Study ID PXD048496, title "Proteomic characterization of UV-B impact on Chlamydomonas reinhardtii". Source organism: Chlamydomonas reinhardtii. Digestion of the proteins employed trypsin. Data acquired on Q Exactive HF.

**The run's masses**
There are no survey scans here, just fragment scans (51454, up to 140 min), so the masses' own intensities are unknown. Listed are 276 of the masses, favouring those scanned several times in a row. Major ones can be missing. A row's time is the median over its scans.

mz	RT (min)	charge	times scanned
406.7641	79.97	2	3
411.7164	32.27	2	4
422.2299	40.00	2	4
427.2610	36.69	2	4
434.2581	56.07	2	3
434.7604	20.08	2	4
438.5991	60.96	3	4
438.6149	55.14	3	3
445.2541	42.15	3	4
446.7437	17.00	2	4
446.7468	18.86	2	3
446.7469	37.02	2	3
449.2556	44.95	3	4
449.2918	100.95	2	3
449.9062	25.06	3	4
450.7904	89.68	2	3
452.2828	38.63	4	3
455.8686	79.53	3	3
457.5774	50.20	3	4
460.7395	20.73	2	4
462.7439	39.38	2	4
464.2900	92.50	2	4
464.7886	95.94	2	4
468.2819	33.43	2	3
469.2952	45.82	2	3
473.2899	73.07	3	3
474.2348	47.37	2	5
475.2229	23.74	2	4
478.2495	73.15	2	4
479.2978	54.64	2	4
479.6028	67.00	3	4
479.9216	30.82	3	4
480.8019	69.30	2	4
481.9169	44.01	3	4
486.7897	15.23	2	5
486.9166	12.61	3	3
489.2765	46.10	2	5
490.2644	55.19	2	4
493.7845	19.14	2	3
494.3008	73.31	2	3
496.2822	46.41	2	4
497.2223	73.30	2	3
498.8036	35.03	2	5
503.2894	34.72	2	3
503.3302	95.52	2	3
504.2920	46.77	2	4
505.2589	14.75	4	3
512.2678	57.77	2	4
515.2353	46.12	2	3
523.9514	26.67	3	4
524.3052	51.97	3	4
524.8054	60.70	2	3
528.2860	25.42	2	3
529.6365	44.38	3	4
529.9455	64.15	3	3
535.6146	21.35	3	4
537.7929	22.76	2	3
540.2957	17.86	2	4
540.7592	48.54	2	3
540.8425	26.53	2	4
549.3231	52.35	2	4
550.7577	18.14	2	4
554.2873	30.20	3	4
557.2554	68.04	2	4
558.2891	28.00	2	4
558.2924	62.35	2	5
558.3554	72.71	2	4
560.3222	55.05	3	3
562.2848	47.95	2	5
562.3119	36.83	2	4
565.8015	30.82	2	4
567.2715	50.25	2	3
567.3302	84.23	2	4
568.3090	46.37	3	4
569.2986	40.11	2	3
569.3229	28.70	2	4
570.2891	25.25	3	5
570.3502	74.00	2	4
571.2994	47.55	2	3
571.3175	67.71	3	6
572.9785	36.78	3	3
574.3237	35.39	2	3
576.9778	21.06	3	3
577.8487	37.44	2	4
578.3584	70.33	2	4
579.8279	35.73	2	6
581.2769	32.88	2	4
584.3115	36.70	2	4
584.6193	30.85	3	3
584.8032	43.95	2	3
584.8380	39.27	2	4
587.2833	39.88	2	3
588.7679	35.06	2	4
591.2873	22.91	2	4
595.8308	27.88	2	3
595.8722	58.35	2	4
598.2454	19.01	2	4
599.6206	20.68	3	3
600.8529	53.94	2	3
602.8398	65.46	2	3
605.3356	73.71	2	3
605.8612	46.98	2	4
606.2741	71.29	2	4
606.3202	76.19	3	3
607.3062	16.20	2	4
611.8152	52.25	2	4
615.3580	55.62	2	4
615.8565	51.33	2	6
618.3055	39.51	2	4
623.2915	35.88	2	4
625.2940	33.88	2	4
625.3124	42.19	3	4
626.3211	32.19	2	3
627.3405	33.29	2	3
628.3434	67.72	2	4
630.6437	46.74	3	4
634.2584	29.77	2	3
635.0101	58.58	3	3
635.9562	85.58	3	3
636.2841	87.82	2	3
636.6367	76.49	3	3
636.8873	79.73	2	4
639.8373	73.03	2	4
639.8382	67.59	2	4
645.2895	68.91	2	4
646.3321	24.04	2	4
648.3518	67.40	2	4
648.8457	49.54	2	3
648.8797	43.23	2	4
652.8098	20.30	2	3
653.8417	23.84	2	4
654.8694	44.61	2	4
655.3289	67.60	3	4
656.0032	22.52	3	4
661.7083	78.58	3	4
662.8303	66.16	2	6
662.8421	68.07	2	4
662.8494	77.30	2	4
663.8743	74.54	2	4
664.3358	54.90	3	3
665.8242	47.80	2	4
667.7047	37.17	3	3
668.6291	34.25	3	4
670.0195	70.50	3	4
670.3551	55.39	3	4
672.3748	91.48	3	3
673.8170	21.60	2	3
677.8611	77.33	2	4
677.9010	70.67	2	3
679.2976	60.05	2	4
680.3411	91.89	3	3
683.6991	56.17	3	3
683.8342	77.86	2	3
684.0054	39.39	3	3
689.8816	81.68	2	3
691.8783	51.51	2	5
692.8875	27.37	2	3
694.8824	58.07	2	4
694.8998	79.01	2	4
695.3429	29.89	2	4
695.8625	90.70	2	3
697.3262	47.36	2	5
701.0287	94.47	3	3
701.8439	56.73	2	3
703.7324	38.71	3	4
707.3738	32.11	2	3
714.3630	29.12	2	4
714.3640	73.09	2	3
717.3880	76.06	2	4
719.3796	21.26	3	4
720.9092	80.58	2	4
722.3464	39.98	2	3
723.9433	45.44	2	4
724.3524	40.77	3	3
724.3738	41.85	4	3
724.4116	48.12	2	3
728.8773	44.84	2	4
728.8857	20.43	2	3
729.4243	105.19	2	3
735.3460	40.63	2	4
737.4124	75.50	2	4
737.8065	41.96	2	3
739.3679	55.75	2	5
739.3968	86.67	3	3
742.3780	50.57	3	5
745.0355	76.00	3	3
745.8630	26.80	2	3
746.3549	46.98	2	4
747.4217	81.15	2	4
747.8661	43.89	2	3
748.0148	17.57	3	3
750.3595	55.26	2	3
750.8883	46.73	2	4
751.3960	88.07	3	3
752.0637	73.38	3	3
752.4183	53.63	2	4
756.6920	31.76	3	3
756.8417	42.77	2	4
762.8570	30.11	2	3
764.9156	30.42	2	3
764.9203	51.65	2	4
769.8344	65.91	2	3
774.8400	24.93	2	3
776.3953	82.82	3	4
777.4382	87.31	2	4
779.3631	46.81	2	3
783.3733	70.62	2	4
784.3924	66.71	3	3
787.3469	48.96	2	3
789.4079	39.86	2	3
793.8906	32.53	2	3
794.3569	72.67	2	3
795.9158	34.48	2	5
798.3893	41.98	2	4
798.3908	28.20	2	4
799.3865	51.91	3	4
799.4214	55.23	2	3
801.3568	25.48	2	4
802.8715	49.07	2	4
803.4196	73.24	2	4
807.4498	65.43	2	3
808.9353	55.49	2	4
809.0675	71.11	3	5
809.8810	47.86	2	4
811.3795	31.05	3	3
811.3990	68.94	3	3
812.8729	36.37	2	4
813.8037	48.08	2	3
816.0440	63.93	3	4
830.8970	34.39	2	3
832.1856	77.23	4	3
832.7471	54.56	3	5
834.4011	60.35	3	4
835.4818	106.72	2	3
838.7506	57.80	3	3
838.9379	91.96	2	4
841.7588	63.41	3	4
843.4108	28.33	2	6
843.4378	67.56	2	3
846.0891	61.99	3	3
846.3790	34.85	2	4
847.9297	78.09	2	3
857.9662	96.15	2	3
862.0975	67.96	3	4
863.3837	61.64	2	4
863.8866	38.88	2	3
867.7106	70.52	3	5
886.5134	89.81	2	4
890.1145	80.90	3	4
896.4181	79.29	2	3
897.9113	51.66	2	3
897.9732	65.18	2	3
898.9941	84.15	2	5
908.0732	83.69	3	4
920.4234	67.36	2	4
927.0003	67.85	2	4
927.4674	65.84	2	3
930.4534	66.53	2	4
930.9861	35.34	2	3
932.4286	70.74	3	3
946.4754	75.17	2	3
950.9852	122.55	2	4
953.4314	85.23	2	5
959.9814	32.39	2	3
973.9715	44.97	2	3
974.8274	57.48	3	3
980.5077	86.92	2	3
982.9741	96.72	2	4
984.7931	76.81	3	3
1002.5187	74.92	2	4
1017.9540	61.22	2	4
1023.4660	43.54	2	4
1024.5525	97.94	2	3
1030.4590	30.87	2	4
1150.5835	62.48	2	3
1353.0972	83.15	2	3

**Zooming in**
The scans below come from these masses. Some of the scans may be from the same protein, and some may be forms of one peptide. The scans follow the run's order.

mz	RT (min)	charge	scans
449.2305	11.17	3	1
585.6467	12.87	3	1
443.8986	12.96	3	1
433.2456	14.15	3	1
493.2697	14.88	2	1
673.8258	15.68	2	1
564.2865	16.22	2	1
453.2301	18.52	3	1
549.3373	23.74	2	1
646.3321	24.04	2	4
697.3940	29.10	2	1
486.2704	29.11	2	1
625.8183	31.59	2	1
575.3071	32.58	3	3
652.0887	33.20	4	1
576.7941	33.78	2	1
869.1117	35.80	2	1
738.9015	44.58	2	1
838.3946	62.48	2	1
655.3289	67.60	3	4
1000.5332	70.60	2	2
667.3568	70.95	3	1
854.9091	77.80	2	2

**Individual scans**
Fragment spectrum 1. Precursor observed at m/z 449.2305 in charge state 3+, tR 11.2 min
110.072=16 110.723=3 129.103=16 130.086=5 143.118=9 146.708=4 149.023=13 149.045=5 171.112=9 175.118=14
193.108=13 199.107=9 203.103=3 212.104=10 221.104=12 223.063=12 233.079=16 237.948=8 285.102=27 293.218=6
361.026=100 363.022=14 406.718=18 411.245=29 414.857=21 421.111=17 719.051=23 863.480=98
Interpreted peaks: y1 +R 175.12; y3 +HV 411.25; y7 863.48; b2 +HM(ox) 285.10; b2-CH4SO 221.10; immonium H 110.07
Proposed peptide: HM(ox)PTPNQLHVR
Est. probability: 0.90
Alternative assignments: none in contention

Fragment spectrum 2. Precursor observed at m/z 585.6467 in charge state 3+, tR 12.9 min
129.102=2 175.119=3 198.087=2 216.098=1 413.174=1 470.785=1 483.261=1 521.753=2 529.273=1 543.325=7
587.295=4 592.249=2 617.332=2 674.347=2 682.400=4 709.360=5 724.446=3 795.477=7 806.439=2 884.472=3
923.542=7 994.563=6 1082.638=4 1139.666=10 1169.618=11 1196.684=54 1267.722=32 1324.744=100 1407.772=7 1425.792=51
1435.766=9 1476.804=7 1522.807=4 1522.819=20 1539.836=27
Interpreted peaks: y1 +R 175.12; y5 543.33; y8 2+ +QLR 470.79; y10 +AA 1082.64; y11 +G 1139.67; y12 +G 1196.68; y13 +A 1267.72; y14 +G 1324.74; y15 +T 1425.79; y16 +N 1539.84; b3 +GSA 216.10; y6-NH3 682.40; y7-NH3 795.48; y8-NH3 923.54; y15-H2O 1407.77; y16-NH3 1522.81; b3-H2O 198.09; b5-H2O 413.17
Proposed peptide: GSANTGAGGAAQLRPVTAR
Est. probability: 0.99
Alternative assignments: none in contention

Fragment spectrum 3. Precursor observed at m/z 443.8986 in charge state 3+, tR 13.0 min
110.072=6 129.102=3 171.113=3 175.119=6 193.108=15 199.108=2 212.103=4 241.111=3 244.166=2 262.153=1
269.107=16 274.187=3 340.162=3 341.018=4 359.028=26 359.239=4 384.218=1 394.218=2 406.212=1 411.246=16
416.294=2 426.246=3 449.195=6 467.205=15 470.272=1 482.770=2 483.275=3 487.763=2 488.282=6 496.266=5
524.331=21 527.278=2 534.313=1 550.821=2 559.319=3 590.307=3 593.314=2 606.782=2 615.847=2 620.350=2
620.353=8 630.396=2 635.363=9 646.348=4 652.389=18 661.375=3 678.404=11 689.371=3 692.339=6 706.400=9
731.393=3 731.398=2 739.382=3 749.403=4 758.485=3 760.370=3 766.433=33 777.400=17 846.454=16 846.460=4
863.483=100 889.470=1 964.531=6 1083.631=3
Compared with scan 1, this peptide measures about 16.00 Da lighter. Recurring here: that scan's y1, y3 and y7. Shifted by that mass: scan 1's b2 to 269.11.
Interpreted peaks: y1 +R 175.12; y2 +V 274.19; y3 +H 411.25; y4 +L 524.33; y5 +Q 652.39; y6 +N 766.43; y7 +P 863.48; y8 +T 964.53; y8 2+ 482.77; b2 +HM 269.11; b4 +PT 467.21; y3-NH3 394.22; y5-NH3 635.36; y6-NH3 749.40; y7-NH3 846.46; b4-H2O 449.20; a2 241.11; internal PT-CO 171.11; internal PT 199.11; internal PN 212.10; internal PNQ 340.16; internal PNQLH 590.31; internal PNQLHV 689.37; immonium H 110.07
Proposed peptide: HMPTPNQLHVR
Est. probability: 0.99
Alternative assignments: none in contention
Likely interfering peptide: GKLNAAESAELAR, charge 3, m/z 443.91; its peaks: y3 359.24; y4 488.28; y5 559.32; y6 646.35

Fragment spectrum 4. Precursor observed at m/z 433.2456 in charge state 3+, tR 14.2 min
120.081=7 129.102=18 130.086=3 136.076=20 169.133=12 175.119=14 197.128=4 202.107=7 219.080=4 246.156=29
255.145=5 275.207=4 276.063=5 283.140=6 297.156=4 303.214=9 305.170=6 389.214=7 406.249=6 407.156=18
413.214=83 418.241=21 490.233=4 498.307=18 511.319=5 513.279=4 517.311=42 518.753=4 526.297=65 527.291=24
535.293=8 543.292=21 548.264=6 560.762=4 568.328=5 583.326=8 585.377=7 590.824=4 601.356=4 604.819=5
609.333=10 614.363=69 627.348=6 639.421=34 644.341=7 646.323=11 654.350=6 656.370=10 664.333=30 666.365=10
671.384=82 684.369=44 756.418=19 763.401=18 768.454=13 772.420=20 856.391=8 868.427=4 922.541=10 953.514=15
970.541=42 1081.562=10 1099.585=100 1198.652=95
Interpreted peaks: y2 +RK 303.21; y3 +D 418.24; y4 +V 517.31; y5 +P 614.36; y6 +G 671.38; b3 +(fo)-RVE 413.21; b4 +I 526.30; b5 +T 627.35; b6 +G 684.37; y1-H2O 129.10; y1-NH3 130.09; b5-H2O 609.33; b5-H2O 2+ 305.17; a4 498.31; a6 656.37; internal PV-CO 169.13; internal PV 197.13
Proposed peptide: (fo)-RVEITGPVDRK
Est. probability: 0.70
Alternative assignments: none in contention

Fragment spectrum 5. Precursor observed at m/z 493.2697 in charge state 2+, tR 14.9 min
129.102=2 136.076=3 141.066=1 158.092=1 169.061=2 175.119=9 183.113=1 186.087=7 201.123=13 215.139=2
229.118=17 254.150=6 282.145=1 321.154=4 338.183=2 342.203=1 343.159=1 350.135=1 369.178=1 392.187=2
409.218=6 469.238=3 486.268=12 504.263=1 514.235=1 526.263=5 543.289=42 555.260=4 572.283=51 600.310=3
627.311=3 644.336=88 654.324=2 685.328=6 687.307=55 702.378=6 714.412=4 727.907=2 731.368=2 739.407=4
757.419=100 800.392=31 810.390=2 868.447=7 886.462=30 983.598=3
Interpreted peaks: y1 +R 175.12; y4 +PVD 486.27; y5 +G 543.29; y6 +T 644.34; y7 +I 757.42; y8 +E 886.46; b2 +VE 229.12; b3 +I 342.20; y1-NH3 158.09; y4-NH3 469.24; y5-NH3 526.26; y6-NH3 627.31; y7-H2O 739.41; y8-H2O 868.45; a2 201.12; internal IT 215.14; internal GPV 254.15; internal GPVD 369.18
Proposed peptide: VEITGPVDR
Est. probability: 0.99
Alternative assignments: none in contention
Likely interfering peptide: ANIDYAYR, charge 2, m/z 493.24; its peaks: b2 186.09; y2 338.18; y3 409.22; y4 572.28; y5 687.31; y6 800.39

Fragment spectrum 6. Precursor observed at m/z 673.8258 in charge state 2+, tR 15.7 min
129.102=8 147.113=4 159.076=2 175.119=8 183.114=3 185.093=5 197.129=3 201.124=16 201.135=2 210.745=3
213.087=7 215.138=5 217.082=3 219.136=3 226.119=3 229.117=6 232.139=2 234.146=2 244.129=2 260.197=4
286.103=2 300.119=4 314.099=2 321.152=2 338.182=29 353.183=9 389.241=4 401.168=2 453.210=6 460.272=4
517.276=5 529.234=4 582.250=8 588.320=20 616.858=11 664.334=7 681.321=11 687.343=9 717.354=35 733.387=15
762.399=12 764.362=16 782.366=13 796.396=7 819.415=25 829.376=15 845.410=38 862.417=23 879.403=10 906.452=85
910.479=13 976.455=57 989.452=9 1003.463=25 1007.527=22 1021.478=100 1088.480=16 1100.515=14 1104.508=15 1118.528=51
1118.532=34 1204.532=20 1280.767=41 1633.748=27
Interpreted peaks: y1 +K 147.11; y2 +L 260.20; y3 +E 389.24; y4 +A 460.27; y7 2+ +SGA 338.18; y8 +S 762.40; y9 +G 819.42; y10 +S 906.45; y11 +D 1021.48; y12 +P 1118.53; b2 +DL 229.12; y1-H2O 129.10; y11-H2O 1003.46; y12-H2O 1100.52; a2 201.12; internal PDS 300.12
Proposed peptide: DLPDSGSSGAAELK
Est. probability: 0.99
Alternative assignments: none in contention

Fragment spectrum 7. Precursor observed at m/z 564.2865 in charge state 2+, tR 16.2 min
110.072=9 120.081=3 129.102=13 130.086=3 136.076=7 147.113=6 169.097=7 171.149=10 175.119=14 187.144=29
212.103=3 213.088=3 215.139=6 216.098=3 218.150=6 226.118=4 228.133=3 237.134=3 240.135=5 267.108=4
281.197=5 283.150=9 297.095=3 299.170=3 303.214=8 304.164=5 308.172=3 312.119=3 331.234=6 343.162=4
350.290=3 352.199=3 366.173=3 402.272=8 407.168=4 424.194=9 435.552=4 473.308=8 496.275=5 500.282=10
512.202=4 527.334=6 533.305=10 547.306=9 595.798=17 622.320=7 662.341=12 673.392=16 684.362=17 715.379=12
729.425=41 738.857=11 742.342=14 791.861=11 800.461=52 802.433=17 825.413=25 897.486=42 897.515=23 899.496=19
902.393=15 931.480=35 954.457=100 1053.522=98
Interpreted peaks: y1 +K 147.11; y2 +A 218.15; y3 +L 331.23; y4 +A 402.27; y5 +A 473.31; y8 +ANA 729.43; y9 +A 800.46; y10 +P 897.52; y1-H2O 129.10; y1-NH3 130.09
Proposed peptide: DDPAANAAALAK
Est. probability: 0.99
Alternative assignments: none in contention

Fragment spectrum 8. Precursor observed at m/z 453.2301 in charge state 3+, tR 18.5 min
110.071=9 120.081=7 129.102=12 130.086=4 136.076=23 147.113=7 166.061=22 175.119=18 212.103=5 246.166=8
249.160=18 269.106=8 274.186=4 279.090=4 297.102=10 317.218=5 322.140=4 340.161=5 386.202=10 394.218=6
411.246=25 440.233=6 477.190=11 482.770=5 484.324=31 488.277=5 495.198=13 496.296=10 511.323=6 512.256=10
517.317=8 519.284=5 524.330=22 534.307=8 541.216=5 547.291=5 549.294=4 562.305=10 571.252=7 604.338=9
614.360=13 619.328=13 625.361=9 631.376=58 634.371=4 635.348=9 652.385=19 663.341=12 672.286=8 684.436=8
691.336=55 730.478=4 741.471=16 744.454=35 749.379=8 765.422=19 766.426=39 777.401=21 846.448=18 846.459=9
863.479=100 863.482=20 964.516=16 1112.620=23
Compared with scan 3, the neutral mass is about 27.99 Da heavier. The peaks in common include that scan's y2, y3, y4, y5, y6, y7, y8 and y8 2+. Moved by the same mass: that scan's b2 to 297.10, b4 to 495.20.
Interpreted peaks: y1 +R 175.12; y2 +V 274.19; y3 +H 411.25; y4 +L 524.33; y5 +Q 652.39; y6 +N 766.43; y7 +P 863.48; y8 +T 964.52; y8 2+ 482.77; b1 +(fo)-H 166.06; b2 +M 297.10; b4 +PT 495.20; y3-NH3 394.22; y7-NH3 846.46; b2-H2O 279.09; b4-H2O 477.19; a2 269.11; internal PNQ 340.16; immonium H 110.07
Proposed peptide: (fo)-HMPTPNQLHVR
Est. probability: 0.90
Alternative assignments: none in contention

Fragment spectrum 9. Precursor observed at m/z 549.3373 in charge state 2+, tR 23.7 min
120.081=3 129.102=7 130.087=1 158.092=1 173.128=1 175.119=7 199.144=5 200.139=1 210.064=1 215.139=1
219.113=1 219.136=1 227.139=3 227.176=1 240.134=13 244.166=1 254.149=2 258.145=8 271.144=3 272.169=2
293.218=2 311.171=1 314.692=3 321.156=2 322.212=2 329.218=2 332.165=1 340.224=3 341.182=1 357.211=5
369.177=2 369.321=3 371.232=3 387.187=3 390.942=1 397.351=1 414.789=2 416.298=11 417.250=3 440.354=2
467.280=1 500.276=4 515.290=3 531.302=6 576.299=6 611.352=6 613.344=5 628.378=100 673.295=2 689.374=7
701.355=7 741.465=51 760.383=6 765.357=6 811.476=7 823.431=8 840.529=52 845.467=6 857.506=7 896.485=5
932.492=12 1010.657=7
Interpreted peaks: y1 +R 175.12; y3 +KL 416.30; y5 +PD 628.38; y5 2+ 314.69; y6 +L 741.47; y6 2+ 371.23; y7 +V 840.53; b3 +GSI 258.15; b4 +V 357.21; y1-NH3 158.09; y5-NH3 611.35; b3-H2O 240.13; a4 329.22; internal PDK 341.18
Proposed peptide: GSIVLPDKLR
Est. probability: 0.99
Alternative assignments: none in contention

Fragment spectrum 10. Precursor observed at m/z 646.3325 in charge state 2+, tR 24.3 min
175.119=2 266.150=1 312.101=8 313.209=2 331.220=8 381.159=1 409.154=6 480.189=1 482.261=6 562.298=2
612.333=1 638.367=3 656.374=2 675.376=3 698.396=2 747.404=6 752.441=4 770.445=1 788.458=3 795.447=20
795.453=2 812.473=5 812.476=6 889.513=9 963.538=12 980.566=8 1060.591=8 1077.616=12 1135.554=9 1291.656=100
Interpreted peaks: y1 +R 175.12; y2 +R 331.22; y7 812.47; y9 +PA 980.57; y10 +P 1077.62; b3 +C(pyrocam)AP 312.10; b4 +P 409.15; b5 +A 480.19; y2-H2O 313.21; y6-NH3 698.40; y7-NH3 795.45; y9-NH3 963.54; y10-NH3 1060.59; a4 381.16; parent 1291.66; internal APP 266.15; internal PGLVD 482.26
Proposed peptide: C(pyrocam)APPAPGLVDRR
Est. probability: 0.75
Alternative assignments: none in contention

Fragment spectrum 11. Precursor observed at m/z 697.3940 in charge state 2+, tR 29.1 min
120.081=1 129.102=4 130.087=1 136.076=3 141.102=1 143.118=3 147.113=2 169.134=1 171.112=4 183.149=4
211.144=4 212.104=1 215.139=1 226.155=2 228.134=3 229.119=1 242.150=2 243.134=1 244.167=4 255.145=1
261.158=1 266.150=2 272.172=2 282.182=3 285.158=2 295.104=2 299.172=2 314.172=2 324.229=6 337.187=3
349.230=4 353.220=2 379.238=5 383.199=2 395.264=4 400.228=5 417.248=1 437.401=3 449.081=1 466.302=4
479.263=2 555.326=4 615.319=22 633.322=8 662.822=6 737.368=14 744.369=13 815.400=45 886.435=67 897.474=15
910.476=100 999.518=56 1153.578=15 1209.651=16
Interpreted peaks: y3 +PQR 400.23; y5 +SQ 615.32; y6 +E 744.37; y7 +A 815.40; y8 +A 886.44; y9 +L 999.52; y11 +PL 1209.65; b3 +LAP 282.18; b4 +L 395.26; y3-NH3 383.20; internal PL-CO 183.15; internal PL 211.14; internal PLL 324.23; internal PLLAA 466.30
Proposed peptide: LAPLLAAESQPQR
Est. probability: 0.95
Alternative assignments: none in contention

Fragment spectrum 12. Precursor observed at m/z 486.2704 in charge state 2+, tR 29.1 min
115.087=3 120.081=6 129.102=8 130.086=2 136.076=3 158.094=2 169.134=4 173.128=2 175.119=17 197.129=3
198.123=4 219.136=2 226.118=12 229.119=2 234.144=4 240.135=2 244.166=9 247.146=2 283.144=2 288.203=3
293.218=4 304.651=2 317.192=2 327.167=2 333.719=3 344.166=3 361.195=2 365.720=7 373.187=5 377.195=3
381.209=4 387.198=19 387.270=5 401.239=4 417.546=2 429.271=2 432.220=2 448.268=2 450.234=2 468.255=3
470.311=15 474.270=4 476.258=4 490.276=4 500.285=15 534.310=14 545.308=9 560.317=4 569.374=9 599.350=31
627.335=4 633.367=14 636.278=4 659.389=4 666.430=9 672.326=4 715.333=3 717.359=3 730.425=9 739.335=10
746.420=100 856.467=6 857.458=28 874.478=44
Interpreted peaks: y1 +R 175.12; y3 +PD 387.20; y4 +L 500.29; y5 +V 599.35; y6 +F 746.42; y7 +Q 874.48; b2 +PQ 226.12; b3 +F 373.19; y1-NH3 158.09; y7-H2O 856.47; y7-NH3 857.46; a2 198.12; internal FV 247.15; immonium F 120.08
Proposed peptide: PQFVLPDR
Est. probability: 0.99
Alternative assignments: none in contention

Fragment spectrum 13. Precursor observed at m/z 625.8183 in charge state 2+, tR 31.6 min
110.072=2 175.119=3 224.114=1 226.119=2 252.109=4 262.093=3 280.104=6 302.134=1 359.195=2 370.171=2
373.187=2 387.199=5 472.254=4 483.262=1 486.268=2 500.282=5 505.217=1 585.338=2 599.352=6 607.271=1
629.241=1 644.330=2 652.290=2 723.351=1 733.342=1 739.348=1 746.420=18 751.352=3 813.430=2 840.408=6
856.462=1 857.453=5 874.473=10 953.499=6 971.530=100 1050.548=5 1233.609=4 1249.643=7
Relative to scan 12, the neutral mass is about 279.10 Da heavier. Shared peaks include that scan's y1, y3, y4, y5, y6 and y7. Moved by the same mass: scan 12's b2 to 505.22 (b4 here), b3 to 652.29 (b5 here).
Interpreted peaks: y1 +R 175.12; y3 +PD 387.20; y4 +L 500.28; y5 +V 599.35; y6 +F 746.42; y7 +Q 874.47; y8 +P 971.53; y8 2+ 486.27; b2 +(fo)-NH 280.10; b4 +PQ 505.22; b5 +F 652.29; b6 +V 751.35; y3-NH3 370.17; y7-H2O 856.46; y7-NH3 857.45; b2-H2O 262.09; b6-H2O 733.34; a2 252.11; internal PQ 226.12; internal PQF 373.19; internal PQFV 472.25; internal PQFVL 585.34; immonium H 110.07
Proposed peptide: (fo)-NHPQFVLPDR
Est. probability: 0.90
Alternative assignments: none in contention

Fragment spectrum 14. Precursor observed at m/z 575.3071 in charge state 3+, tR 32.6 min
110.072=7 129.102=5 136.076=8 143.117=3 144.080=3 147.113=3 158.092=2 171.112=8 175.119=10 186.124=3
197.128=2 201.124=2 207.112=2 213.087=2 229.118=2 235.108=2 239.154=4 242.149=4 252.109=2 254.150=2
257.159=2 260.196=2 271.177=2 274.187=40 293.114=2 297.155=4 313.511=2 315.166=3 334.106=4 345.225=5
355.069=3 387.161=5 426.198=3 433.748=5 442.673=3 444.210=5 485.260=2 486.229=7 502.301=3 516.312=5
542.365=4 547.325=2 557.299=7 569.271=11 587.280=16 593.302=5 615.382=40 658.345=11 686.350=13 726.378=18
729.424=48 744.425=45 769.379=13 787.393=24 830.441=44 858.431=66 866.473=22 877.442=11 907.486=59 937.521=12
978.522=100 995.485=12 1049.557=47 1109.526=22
Interpreted peaks: y1 +R 175.12; y2 +V 274.19; y4 +LD 502.30; y5 +L 615.38; y6 +N 729.42; y7 +H 866.47; y7 2+ 433.75; y8 +A 937.52; b3 +RDD 387.16; b4 +V 486.23; b5 +T 587.28; b6 +V 686.35; b7 +T 787.39; b8 +A 858.43; b9 +H 995.49; b10 +N 1109.53; y1-NH3 158.09; y2-NH3 257.16; b4-NH3 2+ 235.11; b5-H2O 569.27; b7-H2O 769.38; a8 830.44; internal VT 201.12; internal LD 229.12; internal HN 252.11; immonium H 110.07
Proposed peptide: RDDVTVTAHNLLDVR
Est. probability: 0.99
Alternative assignments: none in contention

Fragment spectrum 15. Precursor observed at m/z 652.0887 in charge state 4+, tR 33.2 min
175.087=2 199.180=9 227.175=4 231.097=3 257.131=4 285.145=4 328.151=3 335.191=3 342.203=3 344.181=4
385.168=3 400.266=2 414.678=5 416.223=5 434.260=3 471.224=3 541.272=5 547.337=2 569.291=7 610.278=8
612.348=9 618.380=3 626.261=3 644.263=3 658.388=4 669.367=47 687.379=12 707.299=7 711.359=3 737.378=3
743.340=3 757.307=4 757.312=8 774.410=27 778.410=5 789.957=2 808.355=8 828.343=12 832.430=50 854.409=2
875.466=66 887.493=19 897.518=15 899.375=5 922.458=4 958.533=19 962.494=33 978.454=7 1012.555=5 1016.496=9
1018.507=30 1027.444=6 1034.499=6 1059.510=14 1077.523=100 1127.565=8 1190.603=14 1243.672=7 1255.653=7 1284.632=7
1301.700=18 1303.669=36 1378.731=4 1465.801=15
Interpreted peaks: y7 658.39; y10 +PAA 897.52; y11 +D 1012.56; y12 +D 1127.57; y13 +K 1255.65; y15 +PI 1465.80; y16 2+ +I 789.96; b7 610.28; b8 +M(ox) 757.31; b9 +A 828.34; b9 2+ 414.68; b10 +A 899.38; b11 +Q 1027.44
Proposed peptide: GVHAMGGM(ox)AAQIPIKDDPAANAAALAK
Est. probability: 0.55
Alternative assignments: GVHAM(ox)GGMAAQIPIKDDPAANAAALAK - 0.35
Likely interfering peptide: LLDSPC(cam)ALVTSK, charge 2, m/z 652.35; its peaks: b2 227.18; y3 335.19; b3 342.20; y4 434.26; y6 618.38; y7 778.41; y8 875.47; y9 962.49; y10 1077.52; y11 1190.60

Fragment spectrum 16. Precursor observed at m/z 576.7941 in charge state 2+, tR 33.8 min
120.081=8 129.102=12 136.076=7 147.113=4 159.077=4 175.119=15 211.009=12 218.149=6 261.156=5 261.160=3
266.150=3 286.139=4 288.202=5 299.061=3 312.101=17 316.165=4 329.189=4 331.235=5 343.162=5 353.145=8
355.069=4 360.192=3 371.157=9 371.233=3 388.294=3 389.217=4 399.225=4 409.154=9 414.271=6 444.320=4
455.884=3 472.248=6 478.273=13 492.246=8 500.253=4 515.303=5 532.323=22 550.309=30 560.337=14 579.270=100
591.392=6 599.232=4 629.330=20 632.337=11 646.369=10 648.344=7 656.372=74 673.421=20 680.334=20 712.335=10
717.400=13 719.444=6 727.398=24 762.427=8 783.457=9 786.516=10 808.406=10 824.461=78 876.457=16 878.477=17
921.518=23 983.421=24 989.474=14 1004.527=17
Interpreted peaks: y1 +R 175.12; y3 +VD 389.22; y6 +PGL 656.37; y7 +A 727.40; y8 +P 824.46; y9 +P 921.52; internal APP 266.15
Proposed peptide: C(cam)APPAPGLVDR
Est. probability: 0.99
Alternative assignments: none in contention

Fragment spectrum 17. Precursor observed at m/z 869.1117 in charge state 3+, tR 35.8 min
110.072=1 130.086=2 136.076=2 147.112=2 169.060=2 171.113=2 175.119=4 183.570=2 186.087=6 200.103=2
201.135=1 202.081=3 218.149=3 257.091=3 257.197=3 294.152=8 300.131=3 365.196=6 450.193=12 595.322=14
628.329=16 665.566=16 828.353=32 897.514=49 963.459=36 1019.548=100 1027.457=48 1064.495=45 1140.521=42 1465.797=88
Against scan 7, the neutral mass is about 1477.75 Da heavier. Shared peaks include scan 7's y1, y2 and y10.
Interpreted peaks: y1 +K 147.11; y2 +A 218.15; y10 897.51; y13 2+ +KDD 628.33; y15 +PI 1465.80; b3 +GVH 294.15; b4 +A 365.20; b9 828.35; b10 2+ +A 450.19; b11 +Q 1027.46; b12 +I 1140.52; y1-NH3 130.09; internal AN 186.09; internal AQ 200.10; immonium H 110.07
Proposed peptide: GVHAM(ox)GGMAAQIPIKDDPAANAAALAK
Est. probability: 0.55
Alternative assignments: GVHAMGGM(ox)AAQIPIKDDPAANAAALAK - 0.30

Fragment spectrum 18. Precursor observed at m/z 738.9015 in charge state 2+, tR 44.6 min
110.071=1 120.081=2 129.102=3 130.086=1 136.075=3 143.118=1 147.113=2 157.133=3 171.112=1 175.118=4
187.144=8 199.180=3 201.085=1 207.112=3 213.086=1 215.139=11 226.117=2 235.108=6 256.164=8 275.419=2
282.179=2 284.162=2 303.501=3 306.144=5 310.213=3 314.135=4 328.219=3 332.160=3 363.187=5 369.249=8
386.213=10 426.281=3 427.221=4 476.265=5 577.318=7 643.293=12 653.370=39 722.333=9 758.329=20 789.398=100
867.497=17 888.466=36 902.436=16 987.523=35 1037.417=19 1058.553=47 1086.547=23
Interpreted peaks: y1 +K 147.11; y3 +TD 363.19; y4 +I 476.27; y5 +T 577.32; y7 +PD 789.40; y8 +V 888.47; b3 +ALA 256.16; y1-H2O 129.10; y1-NH3 130.09; a2 157.13; internal AV-CO 143.12; internal AV 171.11; internal TI-CO 187.14; internal AY-CO 207.11; internal PD 213.09; internal TI 215.14; internal AY 235.11; internal AYA 306.14; internal PDT 314.14; internal PDTI 427.22; internal PDTITD 643.29; immonium Y 136.08
Proposed peptide: ALAYAVVPDTITDK
Est. probability: 0.99
Alternative assignments: none in contention

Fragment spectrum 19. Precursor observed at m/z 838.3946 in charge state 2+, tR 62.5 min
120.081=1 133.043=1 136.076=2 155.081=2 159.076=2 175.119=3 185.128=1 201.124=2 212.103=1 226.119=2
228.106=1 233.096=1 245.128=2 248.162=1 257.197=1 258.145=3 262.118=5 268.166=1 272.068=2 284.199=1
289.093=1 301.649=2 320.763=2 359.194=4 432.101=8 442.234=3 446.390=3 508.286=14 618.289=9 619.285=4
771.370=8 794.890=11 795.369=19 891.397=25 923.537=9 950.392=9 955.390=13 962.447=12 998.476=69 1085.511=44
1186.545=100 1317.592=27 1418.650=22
Interpreted peaks: y1 +R 175.12; y4 +AYV 508.29; y8 998.48; y9 +S 1085.51; y10 +T 1186.55; y11 +M 1317.59; y12 +T 1418.65; y14 2+ +AV 794.89; b2 +SA 159.08; b3 +V 258.15; b4 +T 359.19; internal VT 201.12; internal TM 233.10; internal PF 245.13; immonium F 120.08; immonium Y 136.08
Proposed peptide: SAVTMTSPFMDAYVR
Est. probability: 0.99
Alternative assignments: none in contention

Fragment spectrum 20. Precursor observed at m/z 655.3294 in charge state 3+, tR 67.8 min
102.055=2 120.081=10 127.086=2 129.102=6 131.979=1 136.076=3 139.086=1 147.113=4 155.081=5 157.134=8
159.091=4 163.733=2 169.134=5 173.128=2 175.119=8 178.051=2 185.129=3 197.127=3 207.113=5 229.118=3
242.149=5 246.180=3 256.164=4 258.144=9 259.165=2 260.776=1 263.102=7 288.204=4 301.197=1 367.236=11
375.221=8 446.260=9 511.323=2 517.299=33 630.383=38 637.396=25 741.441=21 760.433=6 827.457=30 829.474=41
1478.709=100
Interpreted peaks: y1 +K 147.11; y3 +VE 375.22; y4 +A 446.26; y5 +A 517.30; y6 +L 630.38; y8 +AQ 829.47; b2 +FD 263.10; y1-H2O 129.10; y2-H2O 258.14; internal AAV 242.15; internal LAA 256.16; immonium E 102.06; immonium F 120.08
Proposed peptide: FDFSNAGPVEAAQLAAVEK
Est. probability: 0.90
Alternative assignments: none in contention

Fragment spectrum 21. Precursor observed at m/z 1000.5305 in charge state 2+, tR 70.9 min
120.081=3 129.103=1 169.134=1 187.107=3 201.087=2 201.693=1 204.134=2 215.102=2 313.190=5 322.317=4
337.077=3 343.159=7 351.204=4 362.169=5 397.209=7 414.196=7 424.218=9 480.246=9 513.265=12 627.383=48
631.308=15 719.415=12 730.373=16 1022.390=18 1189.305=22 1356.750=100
Interpreted peaks: y6 627.38; y13 1356.75; b2 +EA 201.09; b6 513.27; y1-H2O 129.10; b5-H2O 424.22; internal PVFGTE 631.31; immonium F 120.08
Proposed peptide: EAVAAAMPVFGTEVPLAQAK
Est. probability: 0.60
Alternative assignments: none in contention

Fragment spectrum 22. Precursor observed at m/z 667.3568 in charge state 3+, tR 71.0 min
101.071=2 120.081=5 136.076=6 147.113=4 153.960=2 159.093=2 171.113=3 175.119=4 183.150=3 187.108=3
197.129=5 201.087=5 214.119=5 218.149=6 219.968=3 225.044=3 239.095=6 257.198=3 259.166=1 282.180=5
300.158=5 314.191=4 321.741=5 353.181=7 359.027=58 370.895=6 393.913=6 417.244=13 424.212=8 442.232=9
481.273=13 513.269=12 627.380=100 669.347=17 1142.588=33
Interpreted peaks: y1 +K 147.11; y2 +A 218.15; y4 +AQ 417.24; y6 +PL 627.38; y6 2+ 314.19; b2 +EA 201.09; b3 +V 300.16; b5 +AA 442.23; b6 +A 513.27; b4-H2O 353.18; b5-H2O 424.21; internal AV 171.11; internal PV 197.13; internal AAA 214.12; internal PLA 282.18; immonium Q 101.07; immonium F 120.08
Proposed peptide: EAVAAAMPVFGTEVPLAQAK
Est. probability: 0.90
Alternative assignments: none in contention

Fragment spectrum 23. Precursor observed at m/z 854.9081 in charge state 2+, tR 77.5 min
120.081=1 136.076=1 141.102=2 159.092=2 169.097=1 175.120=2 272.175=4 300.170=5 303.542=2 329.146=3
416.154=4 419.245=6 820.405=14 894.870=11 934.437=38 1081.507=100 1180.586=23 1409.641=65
Interpreted peaks: y1 +R 175.12; y3 +ML 419.25; y7 820.41; y8 +N 934.44; y9 +F 1081.51; y10 +V 1180.59; y12 +ND 1409.64; b2 +LW 300.17; a2 272.18; internal NDV 329.15; internal WND 416.15; immonium F 120.08; immonium W 159.09
Proposed peptide: LWNDVFNASQDMLR
Est. probability: 0.99
Alternative assignments: none in contention

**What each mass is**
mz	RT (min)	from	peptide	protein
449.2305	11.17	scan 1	HM(ox)PTPNQLHVR	MS1
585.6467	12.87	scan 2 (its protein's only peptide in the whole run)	GSANTGAGGAAQLRPVTAR	starch synthase (A0A2K3D096) (rests on one peptide)
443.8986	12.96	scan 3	HMPTPNQLHVR	MS1
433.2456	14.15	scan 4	(fo)-RVEITGPVDRK (uncertain)	MS1, if the peptide is right
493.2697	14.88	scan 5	VEITGPVDR	MS1
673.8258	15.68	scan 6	DLPDSGSSGAAELK	1-(5-phosphoribosyl)-5-[(5-phosphoribosylamino)methylideneamino] imidazole-4-carboxamide isomerase HISN3, chloroplastic (A8JDM6)
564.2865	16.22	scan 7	DDPAANAAALAK	MS1
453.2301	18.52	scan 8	(fo)-HMPTPNQLHVR	MS1
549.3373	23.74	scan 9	GSIVLPDKLR	Alanine--tRNA ligase (A0A2K3E3Y9)
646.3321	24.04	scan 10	C(pyrocam)APPAPGLVDRR (uncertain)	MS1, if the peptide is right
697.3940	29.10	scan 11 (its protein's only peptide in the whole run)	LAPLLAAESQPQR	Uncharacterized protein (A0A2K3DBV4) (rests on one peptide)
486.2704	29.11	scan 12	PQFVLPDR	MS1
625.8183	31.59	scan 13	(fo)-NHPQFVLPDR	MS1
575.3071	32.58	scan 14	RDDVTVTAHNLLDVR	MS1
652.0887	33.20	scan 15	GVHAMGGM(ox)AAQIPIKDDPAANAAALAK (site uncertain)	MS1
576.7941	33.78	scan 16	C(cam)APPAPGLVDR	MS1
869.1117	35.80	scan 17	GVHAM(ox)GGMAAQIPIKDDPAANAAALAK (site uncertain)	MS1
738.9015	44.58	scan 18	ALAYAVVPDTITDK	Alanine--tRNA ligase (A0A2K3E3Y9)
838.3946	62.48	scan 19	SAVTMTSPFMDAYVR	MS1
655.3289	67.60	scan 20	FDFSNAGPVEAAQLAAVEK	Alanine--tRNA ligase (A0A2K3E3Y9)
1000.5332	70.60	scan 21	EAVAAAMPVFGTEVPLAQAK (uncertain)	Alanine--tRNA ligase (A0A2K3E3Y9), if the peptide is right
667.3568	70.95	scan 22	EAVAAAMPVFGTEVPLAQAK	Alanine--tRNA ligase (A0A2K3E3Y9)
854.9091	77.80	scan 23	LWNDVFNASQDMLR	MS1

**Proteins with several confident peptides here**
- Scans 1, 3, 5, 7, 8, 12, 13, 14, 15, 16, 17, 19 and 23: 10 peptides of Malate synthase (MS1, Q6X898). These scans cover residues 79-89, 91-99, 225-238, 290-314, 324-350 and 384-409 of its 546 residues. Scans 4 and 10 may belong here too.
- Scans 9, 18, 20 and 22: 4 peptides of Alanine--tRNA ligase (CHLRE_02g143200v5, A0A2K3E3Y9). These scans cover residues 832-860, 864-883 and 1101-1114 of its 1164 residues. Scan 21 may belong here too.